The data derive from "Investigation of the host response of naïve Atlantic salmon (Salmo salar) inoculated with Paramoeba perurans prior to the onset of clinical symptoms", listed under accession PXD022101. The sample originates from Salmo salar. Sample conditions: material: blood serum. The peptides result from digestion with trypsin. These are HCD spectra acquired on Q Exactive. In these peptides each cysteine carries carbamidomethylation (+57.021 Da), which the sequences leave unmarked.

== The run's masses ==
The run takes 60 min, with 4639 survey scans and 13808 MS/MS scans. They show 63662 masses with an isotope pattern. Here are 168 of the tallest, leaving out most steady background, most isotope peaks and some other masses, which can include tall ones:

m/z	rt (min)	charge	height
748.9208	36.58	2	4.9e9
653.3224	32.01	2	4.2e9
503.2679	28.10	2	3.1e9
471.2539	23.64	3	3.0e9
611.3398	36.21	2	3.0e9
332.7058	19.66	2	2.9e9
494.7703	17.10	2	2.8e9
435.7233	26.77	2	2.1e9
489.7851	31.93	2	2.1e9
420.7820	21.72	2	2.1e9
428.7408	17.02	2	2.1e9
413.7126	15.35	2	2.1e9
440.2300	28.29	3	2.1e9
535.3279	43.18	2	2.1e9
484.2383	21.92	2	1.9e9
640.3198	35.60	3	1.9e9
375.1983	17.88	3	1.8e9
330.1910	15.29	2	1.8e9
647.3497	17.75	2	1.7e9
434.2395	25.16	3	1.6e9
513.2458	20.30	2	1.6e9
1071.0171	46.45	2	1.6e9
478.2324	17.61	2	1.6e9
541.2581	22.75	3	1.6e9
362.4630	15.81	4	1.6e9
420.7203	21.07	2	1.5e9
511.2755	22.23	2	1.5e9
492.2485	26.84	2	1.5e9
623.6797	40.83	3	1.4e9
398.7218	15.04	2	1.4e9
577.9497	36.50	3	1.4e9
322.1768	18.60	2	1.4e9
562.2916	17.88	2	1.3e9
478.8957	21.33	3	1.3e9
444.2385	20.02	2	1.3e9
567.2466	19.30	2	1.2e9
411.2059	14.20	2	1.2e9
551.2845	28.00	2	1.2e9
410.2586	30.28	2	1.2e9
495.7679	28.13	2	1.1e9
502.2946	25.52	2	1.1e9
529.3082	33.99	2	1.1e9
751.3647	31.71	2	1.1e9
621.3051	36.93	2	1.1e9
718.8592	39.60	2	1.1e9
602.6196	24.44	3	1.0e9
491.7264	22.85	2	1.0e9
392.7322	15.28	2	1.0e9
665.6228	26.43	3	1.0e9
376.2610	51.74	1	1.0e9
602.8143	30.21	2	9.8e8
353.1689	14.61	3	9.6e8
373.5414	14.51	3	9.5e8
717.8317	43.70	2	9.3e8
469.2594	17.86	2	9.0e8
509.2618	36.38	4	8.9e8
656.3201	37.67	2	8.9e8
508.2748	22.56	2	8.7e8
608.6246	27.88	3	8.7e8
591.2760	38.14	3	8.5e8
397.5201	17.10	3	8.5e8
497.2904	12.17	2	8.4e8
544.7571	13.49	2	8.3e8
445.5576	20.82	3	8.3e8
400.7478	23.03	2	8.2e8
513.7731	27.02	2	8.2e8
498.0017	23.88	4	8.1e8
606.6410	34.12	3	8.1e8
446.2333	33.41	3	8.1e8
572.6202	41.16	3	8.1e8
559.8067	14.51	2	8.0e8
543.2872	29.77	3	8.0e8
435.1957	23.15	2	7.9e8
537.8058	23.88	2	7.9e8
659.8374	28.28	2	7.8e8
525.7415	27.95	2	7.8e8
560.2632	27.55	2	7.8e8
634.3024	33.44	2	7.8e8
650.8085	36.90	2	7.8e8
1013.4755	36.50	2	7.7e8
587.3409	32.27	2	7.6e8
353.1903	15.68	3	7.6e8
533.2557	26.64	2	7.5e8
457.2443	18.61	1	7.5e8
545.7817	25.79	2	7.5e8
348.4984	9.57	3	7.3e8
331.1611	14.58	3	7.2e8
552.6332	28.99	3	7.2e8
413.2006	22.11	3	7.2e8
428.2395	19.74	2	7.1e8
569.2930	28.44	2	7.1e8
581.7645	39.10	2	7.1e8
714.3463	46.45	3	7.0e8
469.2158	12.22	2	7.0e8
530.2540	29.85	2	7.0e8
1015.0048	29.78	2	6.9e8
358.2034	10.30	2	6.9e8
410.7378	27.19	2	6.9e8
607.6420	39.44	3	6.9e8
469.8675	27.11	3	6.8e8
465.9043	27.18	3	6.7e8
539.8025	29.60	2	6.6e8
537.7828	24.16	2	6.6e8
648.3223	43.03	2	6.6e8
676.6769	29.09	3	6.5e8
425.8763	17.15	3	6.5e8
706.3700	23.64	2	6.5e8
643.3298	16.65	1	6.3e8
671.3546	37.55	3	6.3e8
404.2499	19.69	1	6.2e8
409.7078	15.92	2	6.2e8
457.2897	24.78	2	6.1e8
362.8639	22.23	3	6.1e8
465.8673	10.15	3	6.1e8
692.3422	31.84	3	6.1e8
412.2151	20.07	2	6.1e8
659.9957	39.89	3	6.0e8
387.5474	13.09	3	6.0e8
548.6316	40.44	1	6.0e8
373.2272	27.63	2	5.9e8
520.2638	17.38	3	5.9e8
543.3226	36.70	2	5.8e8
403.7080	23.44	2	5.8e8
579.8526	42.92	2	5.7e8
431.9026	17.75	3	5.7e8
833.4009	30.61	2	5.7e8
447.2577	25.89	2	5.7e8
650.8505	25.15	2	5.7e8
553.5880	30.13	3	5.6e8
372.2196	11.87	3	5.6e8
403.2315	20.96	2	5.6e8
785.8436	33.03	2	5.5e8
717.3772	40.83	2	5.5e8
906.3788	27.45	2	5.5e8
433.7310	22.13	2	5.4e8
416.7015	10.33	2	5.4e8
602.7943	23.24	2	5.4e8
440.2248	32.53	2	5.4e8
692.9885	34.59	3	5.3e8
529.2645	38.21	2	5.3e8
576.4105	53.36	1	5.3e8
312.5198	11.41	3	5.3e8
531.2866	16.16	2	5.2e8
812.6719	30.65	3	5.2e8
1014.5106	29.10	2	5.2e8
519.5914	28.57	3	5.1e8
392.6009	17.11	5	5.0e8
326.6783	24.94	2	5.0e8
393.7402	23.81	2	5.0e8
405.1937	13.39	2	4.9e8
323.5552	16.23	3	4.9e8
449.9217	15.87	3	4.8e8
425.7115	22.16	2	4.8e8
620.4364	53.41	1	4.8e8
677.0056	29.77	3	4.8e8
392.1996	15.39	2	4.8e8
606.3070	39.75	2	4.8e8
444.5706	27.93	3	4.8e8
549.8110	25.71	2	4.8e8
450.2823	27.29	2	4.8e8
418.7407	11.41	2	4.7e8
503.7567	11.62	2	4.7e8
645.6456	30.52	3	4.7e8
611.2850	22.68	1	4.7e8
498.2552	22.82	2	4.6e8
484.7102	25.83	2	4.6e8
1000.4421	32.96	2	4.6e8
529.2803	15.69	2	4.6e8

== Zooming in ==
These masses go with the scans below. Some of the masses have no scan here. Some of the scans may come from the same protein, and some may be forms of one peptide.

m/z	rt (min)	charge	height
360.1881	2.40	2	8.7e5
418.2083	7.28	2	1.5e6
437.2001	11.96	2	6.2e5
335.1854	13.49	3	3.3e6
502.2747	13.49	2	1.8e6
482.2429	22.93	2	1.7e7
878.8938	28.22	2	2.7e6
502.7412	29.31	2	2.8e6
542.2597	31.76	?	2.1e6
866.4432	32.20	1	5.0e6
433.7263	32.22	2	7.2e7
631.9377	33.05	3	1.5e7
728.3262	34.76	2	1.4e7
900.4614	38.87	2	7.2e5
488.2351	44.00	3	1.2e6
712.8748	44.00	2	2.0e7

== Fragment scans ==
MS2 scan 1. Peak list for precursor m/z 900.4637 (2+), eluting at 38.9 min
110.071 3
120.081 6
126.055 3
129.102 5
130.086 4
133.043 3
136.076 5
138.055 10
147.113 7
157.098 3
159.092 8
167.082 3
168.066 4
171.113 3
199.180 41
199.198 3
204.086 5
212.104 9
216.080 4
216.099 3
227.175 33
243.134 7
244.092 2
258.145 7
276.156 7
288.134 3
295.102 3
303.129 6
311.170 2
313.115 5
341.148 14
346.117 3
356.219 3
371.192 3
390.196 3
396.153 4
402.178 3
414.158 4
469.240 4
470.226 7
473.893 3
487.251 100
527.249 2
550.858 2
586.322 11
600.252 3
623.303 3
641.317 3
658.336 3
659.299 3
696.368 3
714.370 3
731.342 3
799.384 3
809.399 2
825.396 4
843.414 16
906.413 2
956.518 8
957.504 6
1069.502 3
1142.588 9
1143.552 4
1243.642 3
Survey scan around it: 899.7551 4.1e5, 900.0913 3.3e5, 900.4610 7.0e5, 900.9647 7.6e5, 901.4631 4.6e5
Interpreted peaks:
- 147.113: y(1)
- 276.156: y(2)
- 390.196: y(3)
- 487.251: y(4)
- 586.322: y(5)
- 714.370: y(6)
- 843.414: y(7)
- 956.518: y(8)
- 1142.588: y(9)
- 1243.642: y(10)
- 227.175: b(2)
- 356.219: b(3)
- 658.336: b(6)
- 957.504: b(8)
- 129.102: y(1)-H2O
- 130.086: y(1)-NH3
- 258.145: y(2)-H2O
- 469.240: y(4)-H2O
- 470.226: y(4)-NH3
- 696.368: y(6)-H2O
- 825.396: y(7)-H2O
- 641.317: b(6)-NH3
- 1069.502: b(9)-NH3
- 199.180: a(2)
- 212.104: internal-PN
- 216.099: internal-NT
- 243.134: internal-LE
- 244.092: internal-NE
- 288.134: internal-TW
- 303.129: internal-SNT
- 311.170: internal-VPN
- 341.148: internal-PNE
- 371.192: internal-IEQ
- 402.178: internal-NTW
- 159.092: Imm-W
ID: LLESNTWIEQVPNEK (near certain, 99%)

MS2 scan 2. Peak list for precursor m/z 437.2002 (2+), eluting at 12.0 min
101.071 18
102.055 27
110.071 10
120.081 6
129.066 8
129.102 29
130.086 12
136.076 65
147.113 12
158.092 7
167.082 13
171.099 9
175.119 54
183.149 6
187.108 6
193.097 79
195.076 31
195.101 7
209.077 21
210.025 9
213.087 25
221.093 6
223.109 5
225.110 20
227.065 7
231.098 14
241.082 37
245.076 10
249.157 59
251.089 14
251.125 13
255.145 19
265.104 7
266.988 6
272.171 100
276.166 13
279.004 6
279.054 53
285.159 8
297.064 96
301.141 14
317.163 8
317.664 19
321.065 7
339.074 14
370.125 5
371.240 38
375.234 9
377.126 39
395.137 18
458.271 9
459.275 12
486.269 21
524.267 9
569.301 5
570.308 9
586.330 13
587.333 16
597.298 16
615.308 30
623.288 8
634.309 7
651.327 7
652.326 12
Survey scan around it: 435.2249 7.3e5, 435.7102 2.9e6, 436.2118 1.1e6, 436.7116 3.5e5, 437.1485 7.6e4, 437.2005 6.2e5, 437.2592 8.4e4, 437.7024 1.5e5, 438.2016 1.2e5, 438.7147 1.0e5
Interpreted peaks:
- 175.119: y(1)
- 272.171: y(2)
- 371.240: y(3)
- 486.269: y(4)
- 615.308: y(5)
- 158.092: y(1)-NH3
- 255.145: y(2)-NH3
- 597.298: y(5)-H2O
- 241.082: b(2)-H2O
- 370.125: b(3)-H2O
- 102.055: a(1)
- 231.098: a(2)
ID: EEEDVPR (near certain, 99%)

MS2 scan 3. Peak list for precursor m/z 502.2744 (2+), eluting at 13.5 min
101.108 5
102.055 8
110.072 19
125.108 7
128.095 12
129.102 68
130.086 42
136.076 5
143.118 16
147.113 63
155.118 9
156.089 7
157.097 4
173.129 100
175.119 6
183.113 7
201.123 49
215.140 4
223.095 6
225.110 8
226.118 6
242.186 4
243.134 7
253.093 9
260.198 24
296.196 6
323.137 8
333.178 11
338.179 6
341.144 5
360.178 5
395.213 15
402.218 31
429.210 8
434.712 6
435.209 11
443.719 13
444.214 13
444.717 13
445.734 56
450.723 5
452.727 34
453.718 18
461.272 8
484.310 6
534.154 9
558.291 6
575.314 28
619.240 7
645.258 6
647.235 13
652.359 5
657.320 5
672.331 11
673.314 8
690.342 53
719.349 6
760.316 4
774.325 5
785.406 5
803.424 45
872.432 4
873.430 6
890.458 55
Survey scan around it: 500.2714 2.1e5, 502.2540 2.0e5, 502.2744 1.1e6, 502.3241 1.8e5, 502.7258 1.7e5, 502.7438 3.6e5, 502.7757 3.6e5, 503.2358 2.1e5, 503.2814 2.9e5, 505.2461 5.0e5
Interpreted peaks:
- 147.113: y(1)
- 333.178: y(3)
- 461.272: y(4)
- 575.314: y(5)
- 690.342: y(6)
- 803.424: y(7)
- 402.218: y(7)++
- 890.458: y(8)
- 445.734: y(8)++
- 201.123: b(2)
- 129.102: y(1)-H2O
- 130.086: y(1)-NH3
- 558.291: y(5)-NH3
- 672.331: y(6)-H2O
- 673.314: y(6)-NH3
- 873.430: y(8)-NH3
- 183.113: b(2)-H2O
- 296.196: b(3)-H2O
- 173.129: a(2)
- 429.210: internal-NKGE
- 101.108: Imm-K
- 102.055: Imm-E
ID: LSLDNKGEK (near certain, 99%)

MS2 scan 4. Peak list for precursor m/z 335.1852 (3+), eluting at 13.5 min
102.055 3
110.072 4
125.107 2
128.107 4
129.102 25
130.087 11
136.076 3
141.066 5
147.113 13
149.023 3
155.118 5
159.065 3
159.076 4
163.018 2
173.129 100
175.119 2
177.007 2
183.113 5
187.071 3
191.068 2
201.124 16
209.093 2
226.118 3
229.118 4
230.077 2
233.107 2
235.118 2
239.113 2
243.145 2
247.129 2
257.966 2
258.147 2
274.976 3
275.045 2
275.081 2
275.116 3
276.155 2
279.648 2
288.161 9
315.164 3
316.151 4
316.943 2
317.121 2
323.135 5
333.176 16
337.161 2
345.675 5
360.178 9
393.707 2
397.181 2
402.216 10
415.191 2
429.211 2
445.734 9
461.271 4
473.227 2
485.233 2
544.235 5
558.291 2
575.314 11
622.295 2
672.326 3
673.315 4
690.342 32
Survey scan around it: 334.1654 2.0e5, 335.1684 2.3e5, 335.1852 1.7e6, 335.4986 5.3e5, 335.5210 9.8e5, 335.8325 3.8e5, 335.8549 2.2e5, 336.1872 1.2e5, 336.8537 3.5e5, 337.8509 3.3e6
The same neutral mass as scan 3, at another charge and at about the same time. Recurring here: scan 3's b(2), y(1), y(3), y(4), y(5), y(6), y(7)++ and y(8)++.
Interpreted peaks:
- 147.113: y(1)
- 276.155: y(2)
- 333.176: y(3)
- 461.271: y(4)
- 575.314: y(5)
- 288.161: y(5)++
- 690.342: y(6)
- 345.675: y(6)++
- 402.216: y(7)++
- 445.734: y(8)++
- 201.124: b(2)
- 129.102: y(1)-H2O
- 130.087: y(1)-NH3
- 258.147: y(2)-H2O
- 315.164: y(3)-H2O
- 316.151: y(3)-NH3
- 558.291: y(5)-NH3
- 279.648: y(5)-NH3++
- 672.326: y(6)-H2O
- 673.315: y(6)-NH3
- 337.161: y(6)-NH3++
- 393.707: y(7)-NH3++
- 183.113: b(2)-H2O
- 173.129: a(2)
- 159.076: internal-GE-CO
- 187.071: internal-GE
- 229.118: internal-LD
- 230.077: internal-DN
- 243.145: internal-NK
- 415.191: internal-DNKG
- 429.211: internal-NKGE
- 102.055: Imm-E
ID: LSLDNKGEK (near certain, 99%)

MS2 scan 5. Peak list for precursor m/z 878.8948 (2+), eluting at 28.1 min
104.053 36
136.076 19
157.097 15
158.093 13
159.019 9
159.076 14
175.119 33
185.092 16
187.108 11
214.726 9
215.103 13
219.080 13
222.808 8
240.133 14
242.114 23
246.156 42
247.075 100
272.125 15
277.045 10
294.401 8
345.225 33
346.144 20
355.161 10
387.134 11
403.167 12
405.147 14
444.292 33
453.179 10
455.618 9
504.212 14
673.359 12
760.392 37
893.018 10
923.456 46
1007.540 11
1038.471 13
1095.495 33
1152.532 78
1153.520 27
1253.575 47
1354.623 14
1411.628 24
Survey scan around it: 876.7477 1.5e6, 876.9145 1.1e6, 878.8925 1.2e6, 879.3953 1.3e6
Interpreted peaks:
- 175.119: y(1)
- 246.156: y(2)
- 345.225: y(3)
- 444.292: y(4)
- 673.359: y(6)
- 760.392: y(7)
- 923.456: y(8)
- 1038.471: y(9)
- 1095.495: y(10)
- 1152.532: y(11)
- 1253.575: y(12)
- 1354.623: y(13)
- 1411.628: y(14)
- 247.075: b(2)
- 346.144: b(3)
- 403.167: b(4)
- 504.212: b(5)
- 158.093: y(1)-NH3
- 219.080: a(2)
- 157.097: internal-VG
- 159.076: internal-GT
- 187.108: internal-DV-CO
- 215.103: internal-DV
- 272.125: internal-DVG
- 104.053: Imm-M
- 136.076: Imm-Y
ID: MDVGTTGGDYSNDVVAR (near certain, 99%)

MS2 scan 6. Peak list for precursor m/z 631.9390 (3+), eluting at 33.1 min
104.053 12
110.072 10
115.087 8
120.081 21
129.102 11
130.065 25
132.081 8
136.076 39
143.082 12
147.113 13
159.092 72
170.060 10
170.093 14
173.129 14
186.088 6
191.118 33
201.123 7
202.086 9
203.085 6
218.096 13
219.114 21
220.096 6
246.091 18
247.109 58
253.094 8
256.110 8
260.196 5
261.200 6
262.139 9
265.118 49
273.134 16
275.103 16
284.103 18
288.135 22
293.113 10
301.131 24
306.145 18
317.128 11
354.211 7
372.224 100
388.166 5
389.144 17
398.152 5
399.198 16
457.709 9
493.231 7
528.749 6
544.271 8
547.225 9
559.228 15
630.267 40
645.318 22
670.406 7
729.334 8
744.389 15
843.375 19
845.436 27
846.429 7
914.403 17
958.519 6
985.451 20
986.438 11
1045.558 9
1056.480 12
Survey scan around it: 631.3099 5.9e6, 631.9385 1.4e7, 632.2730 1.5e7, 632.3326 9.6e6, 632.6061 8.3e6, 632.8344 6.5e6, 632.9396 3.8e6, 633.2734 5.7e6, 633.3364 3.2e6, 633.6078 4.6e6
Interpreted peaks:
- 147.113: y(1)
- 262.139: y(2)
- 399.198: y(3)
- 559.228: y(4)
- 630.267: y(5)
- 729.334: y(6)
- 843.375: y(7)
- 914.403: y(8)
- 457.709: y(8)++
- 985.451: y(9)
- 493.231: y(9)++
- 1056.480: y(10)
- 528.749: y(10)++
- 293.113: b(2)
- 129.102: y(1)-H2O
- 275.103: b(2)-H2O
- 389.144: b(3)-H2O
- 265.118: a(2)
- 317.128: internal-NMA
- 388.166: internal-NMAA
- 104.053: Imm-M
- 110.072: Imm-H
- 136.076: Imm-Y
- 159.092: Imm-W
ID: EYNWNMAAANVACHDK (near certain, 99%)
Another precursor seems to contribute: AFSLTVTGDPGAK, 2+, precursor 632.33. Ions: b(2) 219.114, b(3) 306.145, y(4) 372.224, y(6) 544.271, y(7) 645.318, y(8) 744.389, y(9) 845.436, y(10) 958.519, y(11) 1045.558

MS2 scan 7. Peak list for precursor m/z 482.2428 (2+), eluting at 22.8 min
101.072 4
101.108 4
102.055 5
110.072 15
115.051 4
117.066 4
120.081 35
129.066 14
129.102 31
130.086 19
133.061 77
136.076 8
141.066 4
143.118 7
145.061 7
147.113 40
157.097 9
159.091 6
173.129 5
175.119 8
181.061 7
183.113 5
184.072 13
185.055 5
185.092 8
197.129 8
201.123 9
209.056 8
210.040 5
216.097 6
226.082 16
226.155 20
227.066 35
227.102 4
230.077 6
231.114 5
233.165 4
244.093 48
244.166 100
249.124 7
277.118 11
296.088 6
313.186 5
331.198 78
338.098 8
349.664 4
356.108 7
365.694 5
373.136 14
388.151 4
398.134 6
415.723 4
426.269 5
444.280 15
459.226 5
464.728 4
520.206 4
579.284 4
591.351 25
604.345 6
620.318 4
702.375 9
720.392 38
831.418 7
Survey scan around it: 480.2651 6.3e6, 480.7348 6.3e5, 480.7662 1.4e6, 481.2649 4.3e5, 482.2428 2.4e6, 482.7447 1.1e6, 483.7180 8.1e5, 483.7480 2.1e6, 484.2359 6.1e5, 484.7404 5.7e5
Interpreted peaks:
- 147.113: y(1)
- 244.166: y(2)
- 331.198: y(3)
- 444.280: y(4)
- 591.351: y(5)
- 720.392: y(6)
- 244.093: b(2)
- 373.136: b(3)
- 520.206: b(4)
- 129.102: y(1)-H2O
- 130.086: y(1)-NH3
- 226.155: y(2)-H2O
- 313.186: y(3)-H2O
- 426.269: y(4)-H2O
- 831.418: y(7)-NH3
- 415.723: y(7)-H2O++
- 226.082: b(2)-H2O
- 227.066: b(2)-NH3
- 356.108: b(3)-NH3
- 216.097: a(2)
- 157.097: internal-SP-CO
- 173.129: internal-IS-CO
- 183.113: internal-IS-H2O
- 185.092: internal-SP
- 201.123: internal-IS
- 249.124: internal-EF-CO
- 277.118: internal-EF
- 101.072: Imm-Q
- 101.108: Imm-K
- 102.055: Imm-E
- 120.081: Imm-F
ID: DQEFISPK (near certain, 99%)

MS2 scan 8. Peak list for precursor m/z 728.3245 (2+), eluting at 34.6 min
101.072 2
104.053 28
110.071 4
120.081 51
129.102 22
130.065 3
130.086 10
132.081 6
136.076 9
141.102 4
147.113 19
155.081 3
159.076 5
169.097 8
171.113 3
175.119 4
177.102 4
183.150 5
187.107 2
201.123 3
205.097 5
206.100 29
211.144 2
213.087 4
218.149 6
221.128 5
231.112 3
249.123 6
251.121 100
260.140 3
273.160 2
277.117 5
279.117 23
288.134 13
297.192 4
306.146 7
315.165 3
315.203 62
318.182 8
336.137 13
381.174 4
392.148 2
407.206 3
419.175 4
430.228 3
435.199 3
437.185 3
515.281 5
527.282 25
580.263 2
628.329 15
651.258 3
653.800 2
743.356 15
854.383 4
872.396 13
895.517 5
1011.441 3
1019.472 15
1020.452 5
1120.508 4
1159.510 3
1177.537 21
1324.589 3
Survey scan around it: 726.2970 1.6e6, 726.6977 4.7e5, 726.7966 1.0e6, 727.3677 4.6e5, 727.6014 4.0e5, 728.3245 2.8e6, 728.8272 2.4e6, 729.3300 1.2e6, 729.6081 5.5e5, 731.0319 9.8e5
Interpreted peaks:
- 147.113: y(1)
- 218.149: y(2)
- 315.203: y(3)
- 430.228: y(4)
- 527.282: y(5)
- 628.329: y(6)
- 743.356: y(7)
- 872.396: y(8)
- 1019.472: y(9)
- 1120.508: y(10)
- 1177.537: y(11)
- 279.117: b(2)
- 336.137: b(3)
- 437.185: b(4)
- 129.102: y(1)-H2O
- 130.086: y(1)-NH3
- 201.123: y(2)-NH3
- 297.192: y(3)-H2O
- 854.383: y(8)-H2O
- 580.263: y(11)-H2O++
- 653.800: y(12)-H2O++
- 419.175: b(4)-H2O
- 251.121: a(2)
- 141.102: internal-PA-CO
- 159.076: internal-GT
- 169.097: internal-PA
- 177.102: internal-FG-CO
- 205.097: internal-FG
- 213.087: internal-PD
- 221.128: internal-TF-CO
- 231.112: internal-TF-H2O
- 249.123: internal-TF
- 277.117: internal-FE
- 288.134: internal-FGT-H2O
- 306.146: internal-FGT
- 381.174: internal-PDPA
- 104.053: Imm-M
- 120.081: Imm-F
ID: MFGTFEDTPDPAK (near certain, 99%)

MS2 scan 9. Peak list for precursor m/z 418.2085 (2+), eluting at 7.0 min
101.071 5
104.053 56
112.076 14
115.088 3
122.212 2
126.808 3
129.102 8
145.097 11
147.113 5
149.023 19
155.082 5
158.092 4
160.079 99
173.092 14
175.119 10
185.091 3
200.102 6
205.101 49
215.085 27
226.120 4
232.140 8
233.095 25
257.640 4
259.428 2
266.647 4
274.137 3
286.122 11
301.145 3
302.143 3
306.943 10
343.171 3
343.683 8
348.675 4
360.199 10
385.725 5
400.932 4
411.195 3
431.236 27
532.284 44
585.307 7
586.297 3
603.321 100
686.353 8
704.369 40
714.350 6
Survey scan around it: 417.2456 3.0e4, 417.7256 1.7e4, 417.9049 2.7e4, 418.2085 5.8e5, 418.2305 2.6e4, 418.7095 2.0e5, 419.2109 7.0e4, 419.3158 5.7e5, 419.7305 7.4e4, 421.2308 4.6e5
Interpreted peaks:
- 175.119: y(1)
- 232.140: y(2)
- 360.199: y(3)
- 431.236: y(4)
- 532.284: y(5)
- 266.647: y(5)++
- 603.321: y(6)
- 704.369: y(7)
- 233.095: b(2)
- 158.092: y(1)-NH3
- 343.171: y(3)-NH3
- 257.640: y(5)-H2O++
- 585.307: y(6)-H2O
- 586.297: y(6)-NH3
- 686.353: y(7)-H2O
- 343.683: y(7)-H2O++
- 215.085: b(2)-H2O
- 286.122: b(3)-H2O
- 205.101: a(2)
- 145.097: internal-TA-CO
- 155.082: internal-TA-H2O
- 173.092: internal-TA
- 200.102: internal-AQ
- 101.071: Imm-Q
- 104.053: Imm-M
ID: MTATAQGR (near certain, 99%)

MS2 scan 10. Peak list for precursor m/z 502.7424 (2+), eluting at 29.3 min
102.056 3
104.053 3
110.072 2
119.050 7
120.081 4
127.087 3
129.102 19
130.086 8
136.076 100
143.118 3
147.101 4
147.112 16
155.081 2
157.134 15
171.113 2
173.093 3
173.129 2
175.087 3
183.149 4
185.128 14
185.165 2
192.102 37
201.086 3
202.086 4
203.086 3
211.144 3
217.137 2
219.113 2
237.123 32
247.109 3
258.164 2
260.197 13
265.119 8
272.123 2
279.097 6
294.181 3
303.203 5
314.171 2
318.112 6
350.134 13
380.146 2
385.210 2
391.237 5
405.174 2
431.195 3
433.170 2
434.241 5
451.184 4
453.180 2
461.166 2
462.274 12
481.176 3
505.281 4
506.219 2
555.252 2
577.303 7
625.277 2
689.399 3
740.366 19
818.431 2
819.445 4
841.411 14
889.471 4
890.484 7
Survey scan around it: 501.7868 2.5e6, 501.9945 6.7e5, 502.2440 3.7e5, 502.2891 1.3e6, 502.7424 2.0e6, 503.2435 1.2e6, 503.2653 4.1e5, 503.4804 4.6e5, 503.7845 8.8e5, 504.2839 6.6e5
Interpreted peaks:
- 147.112: y(1)
- 260.197: y(2)
- 391.237: y(3)
- 462.274: y(4)
- 577.303: y(5)
- 740.366: y(6)
- 841.411: y(7)
- 265.119: b(2)
- 129.102: y(1)-H2O
- 130.086: y(1)-NH3
- 247.109: b(2)-H2O
- 237.123: a(2)
- 203.086: internal-AM
- 279.097: internal-YD
- 318.112: internal-DAM
- 350.134: internal-YDA
- 380.146: internal-TYD
- 431.195: internal-DAML
- 451.184: internal-TYDA
- 481.176: internal-YDAM
- 104.053: Imm-M
- 136.076: Imm-Y
ID: YTYDAMLK (near certain, 99%)

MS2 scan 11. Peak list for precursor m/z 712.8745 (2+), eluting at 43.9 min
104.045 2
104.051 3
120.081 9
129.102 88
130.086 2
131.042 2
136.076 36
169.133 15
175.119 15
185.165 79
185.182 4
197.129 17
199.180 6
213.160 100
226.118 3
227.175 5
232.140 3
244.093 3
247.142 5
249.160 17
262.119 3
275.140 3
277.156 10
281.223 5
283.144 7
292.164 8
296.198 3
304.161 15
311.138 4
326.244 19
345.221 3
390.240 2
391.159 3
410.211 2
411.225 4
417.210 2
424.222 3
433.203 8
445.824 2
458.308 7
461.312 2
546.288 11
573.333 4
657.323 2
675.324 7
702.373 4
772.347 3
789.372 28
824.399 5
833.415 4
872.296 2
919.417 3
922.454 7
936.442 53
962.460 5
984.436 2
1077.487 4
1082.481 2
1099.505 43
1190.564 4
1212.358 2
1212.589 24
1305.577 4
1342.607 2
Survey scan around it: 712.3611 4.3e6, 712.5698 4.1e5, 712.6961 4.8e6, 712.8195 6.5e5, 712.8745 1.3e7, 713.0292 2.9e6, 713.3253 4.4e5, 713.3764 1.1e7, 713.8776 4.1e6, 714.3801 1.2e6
Interpreted peaks:
- 175.119: y(1)
- 304.161: y(2)
- 433.203: y(3)
- 546.288: y(4)
- 675.324: y(5)
- 789.372: y(6)
- 936.442: y(7)
- 1099.505: y(8)
- 1212.589: y(9)
- 213.160: b(2)
- 326.244: b(3)
- 657.323: y(5)-H2O
- 772.347: y(6)-NH3
- 919.417: y(7)-NH3
- 1082.481: y(8)-NH3
- 185.165: a(2)
- 199.180: internal-LL-CO
- 227.175: internal-LL
- 244.093: internal-NE
- 249.160: internal-LY-CO
- 262.119: internal-FN
- 277.156: internal-LY
- 283.144: internal-YF-CO
- 311.138: internal-YF
- 390.240: internal-LLY
- 391.159: internal-FNE
- 424.222: internal-LYF
- 120.081: Imm-F
- 136.076: Imm-Y
ID: VLLYFNEIEER (near certain, 99%)
Another precursor seems to contribute: YKPVVDKDLDEMEDILGR, 3+, precursor 712.36. Ions: y(2) 232.140, b(2) 292.164, y(4) 458.308, y(5) 573.333, y(6) 702.373, y(7) 833.415, y(8) 962.460, y(9) 1077.487, y(10) 1190.564

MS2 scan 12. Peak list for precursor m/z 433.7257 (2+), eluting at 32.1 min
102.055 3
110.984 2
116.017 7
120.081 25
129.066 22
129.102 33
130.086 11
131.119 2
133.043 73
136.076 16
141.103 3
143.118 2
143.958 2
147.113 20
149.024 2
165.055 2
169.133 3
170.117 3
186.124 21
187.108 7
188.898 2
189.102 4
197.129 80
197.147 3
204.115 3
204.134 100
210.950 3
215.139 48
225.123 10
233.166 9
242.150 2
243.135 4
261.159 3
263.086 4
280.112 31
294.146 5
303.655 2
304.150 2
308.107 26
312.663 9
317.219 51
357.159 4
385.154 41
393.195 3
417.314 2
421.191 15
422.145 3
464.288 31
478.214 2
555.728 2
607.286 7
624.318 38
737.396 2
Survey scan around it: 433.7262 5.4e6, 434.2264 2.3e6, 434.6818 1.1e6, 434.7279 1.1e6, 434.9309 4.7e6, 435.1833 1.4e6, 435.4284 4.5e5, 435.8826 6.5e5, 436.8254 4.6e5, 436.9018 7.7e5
Interpreted peaks:
- 147.113: y(1)
- 204.134: y(2)
- 317.219: y(3)
- 464.288: y(4)
- 624.318: y(5)
- 312.663: y(5)++
- 737.396: y(6)
- 243.135: b(2)
- 129.102: y(1)-H2O
- 130.086: y(1)-NH3
- 186.124: y(2)-H2O
- 187.108: y(2)-NH3
- 607.286: y(5)-NH3
- 304.150: y(5)-NH3++
- 225.123: b(2)-H2O
- 385.154: b(3)-H2O
- 102.055: a(1)
- 215.139: a(2)
- 233.166: internal-FL-CO
- 261.159: internal-FL
- 280.112: internal-CF-CO
- 308.107: internal-CF
- 421.191: internal-ICF
- 478.214: internal-CFLG
- 120.081: Imm-F
- 133.043: Imm-C(cam)
ID: EICFLGK (near certain, 99%)

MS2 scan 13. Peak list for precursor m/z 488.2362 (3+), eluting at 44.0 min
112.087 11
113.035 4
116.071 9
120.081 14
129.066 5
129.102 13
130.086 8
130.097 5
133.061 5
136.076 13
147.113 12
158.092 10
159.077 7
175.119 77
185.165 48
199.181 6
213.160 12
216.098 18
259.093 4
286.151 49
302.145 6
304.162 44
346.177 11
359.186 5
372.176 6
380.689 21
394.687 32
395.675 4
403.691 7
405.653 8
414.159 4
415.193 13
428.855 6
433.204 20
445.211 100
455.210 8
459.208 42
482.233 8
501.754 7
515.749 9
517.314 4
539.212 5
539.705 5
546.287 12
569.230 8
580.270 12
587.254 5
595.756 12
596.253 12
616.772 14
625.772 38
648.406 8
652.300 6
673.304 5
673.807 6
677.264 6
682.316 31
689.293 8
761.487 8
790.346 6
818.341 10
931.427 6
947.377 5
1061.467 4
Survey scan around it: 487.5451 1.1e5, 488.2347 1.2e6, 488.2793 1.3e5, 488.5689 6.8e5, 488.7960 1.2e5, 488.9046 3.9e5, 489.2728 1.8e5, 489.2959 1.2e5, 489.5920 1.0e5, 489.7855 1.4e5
Against scan 11, this peptide measures about 37.95 Da heavier. Shared peaks include scan 11's b(2), y(1), y(2), y(3) and y(4).
Interpreted peaks:
- 175.119: y(1)
- 304.162: y(2)
- 433.204: y(3)
- 546.287: y(4)
- 569.230: y(8)++
- 625.772: y(9)++
- 682.316: y(10)++
- 213.160: b(2)
- 158.092: y(1)-NH3
- 286.151: y(2)-H2O
- 415.193: y(3)-H2O
- 405.653: y(6)-NH3++
- 616.772: y(9)-H2O++
- 673.304: y(10)-H2O++
- 673.807: y(10)-NH3++
- 185.165: a(2)
- 482.233: p-H2O+++
- 259.093: internal-EE
- 372.176: internal-IEE
- 112.087: Imm-R-NH3
- 120.081: Imm-F
- 136.076: Imm-Y
ID: VLLYFNEIEER with a potassium ion in place of a proton (+37.956 Da); the site is not settled (very likely, 90%)

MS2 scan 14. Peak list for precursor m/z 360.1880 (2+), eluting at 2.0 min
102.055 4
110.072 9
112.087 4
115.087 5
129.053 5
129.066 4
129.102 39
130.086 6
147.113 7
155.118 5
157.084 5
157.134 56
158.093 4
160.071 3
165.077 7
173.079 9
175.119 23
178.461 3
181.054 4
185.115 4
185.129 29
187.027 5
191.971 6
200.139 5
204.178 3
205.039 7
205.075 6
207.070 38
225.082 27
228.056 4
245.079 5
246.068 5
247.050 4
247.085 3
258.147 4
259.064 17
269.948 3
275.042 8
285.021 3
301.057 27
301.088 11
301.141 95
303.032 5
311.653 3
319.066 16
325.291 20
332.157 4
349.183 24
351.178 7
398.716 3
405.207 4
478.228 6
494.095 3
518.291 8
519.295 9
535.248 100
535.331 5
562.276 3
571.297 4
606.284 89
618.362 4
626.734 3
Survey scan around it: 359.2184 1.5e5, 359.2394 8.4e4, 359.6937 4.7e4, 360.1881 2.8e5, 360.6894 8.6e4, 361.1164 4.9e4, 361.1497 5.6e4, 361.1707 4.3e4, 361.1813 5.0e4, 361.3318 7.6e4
Interpreted peaks:
- 175.119: y(1)
- 349.183: y(3)
- 478.228: y(4)
- 535.248: y(5)
- 606.284: y(6)
- 185.129: b(2)
- 158.093: y(1)-NH3
- 332.157: y(3)-NH3
- 157.134: a(2)
- 129.066: internal-AG
- 102.055: Imm-E
- 112.087: Imm-R-NH3
ID: IAGESSR (near certain, 98%)

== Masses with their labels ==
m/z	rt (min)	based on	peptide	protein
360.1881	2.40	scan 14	IAGESSR	Histone H2B (A0ABM3CL84)
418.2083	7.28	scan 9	MTATAQGR	Plasma retinol-binding protein II (A0A1S3NEB8)
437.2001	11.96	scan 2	EEEDVPR	Complement C4 (A0ABM3EVL7)
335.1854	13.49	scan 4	LSLDNKGEK	Complement C4 (A0ABM3EVL7)
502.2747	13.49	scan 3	LSLDNKGEK	Complement C4 (A0ABM3EVL7)
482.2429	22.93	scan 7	DQEFISPK	cfi
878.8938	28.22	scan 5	MDVGTTGGDYSNDVVAR	lysG
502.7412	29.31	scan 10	YTYDAMLK	EPD
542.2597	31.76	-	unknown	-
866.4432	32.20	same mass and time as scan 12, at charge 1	EICFLGK	Plasma retinol-binding protein II (A0A1S3NEB8)
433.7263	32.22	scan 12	EICFLGK	Plasma retinol-binding protein II (A0A1S3NEB8)
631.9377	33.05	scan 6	EYNWNMAAANVACHDK	cfi
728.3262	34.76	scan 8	MFGTFEDTPDPAK	Plasma retinol-binding protein II (A0A1S3NEB8)
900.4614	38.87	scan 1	LLESNTWIEQVPNEK	Complement C4 (A0ABM3EVL7)
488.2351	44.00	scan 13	VLLYFNEIEER, carrying a potassium ion in place of a proton (+37.956 Da) at an undetermined site	Complement C4 (A0ABM3EVL7)
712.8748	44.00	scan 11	VLLYFNEIEER	Complement C4 (A0ABM3EVL7)

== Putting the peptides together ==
- Scans 1, 2, 3, 4, 11 and 13: 4 peptides of Complement C4 (LOC106573398, A0ABM3EVL7). These scans cover residues 1330-1338, 1416-1422, 1504-1514 and 1682-1696 of its 1724 residues.
- Scans 6 and 7: 2 peptides of LOW QUALITY PROTEIN: complement factor I (cfi, A0ABM3EF61). These scans cover residues 231-246 and 398-405 of its 687 residues.
- Scans 8, 9 and 12: 3 peptides of Plasma retinol-binding protein II (LOC106578982, A0A1S3NEB8). These scans cover residues 68-75, 88-100 and 173-179 of its 192 residues.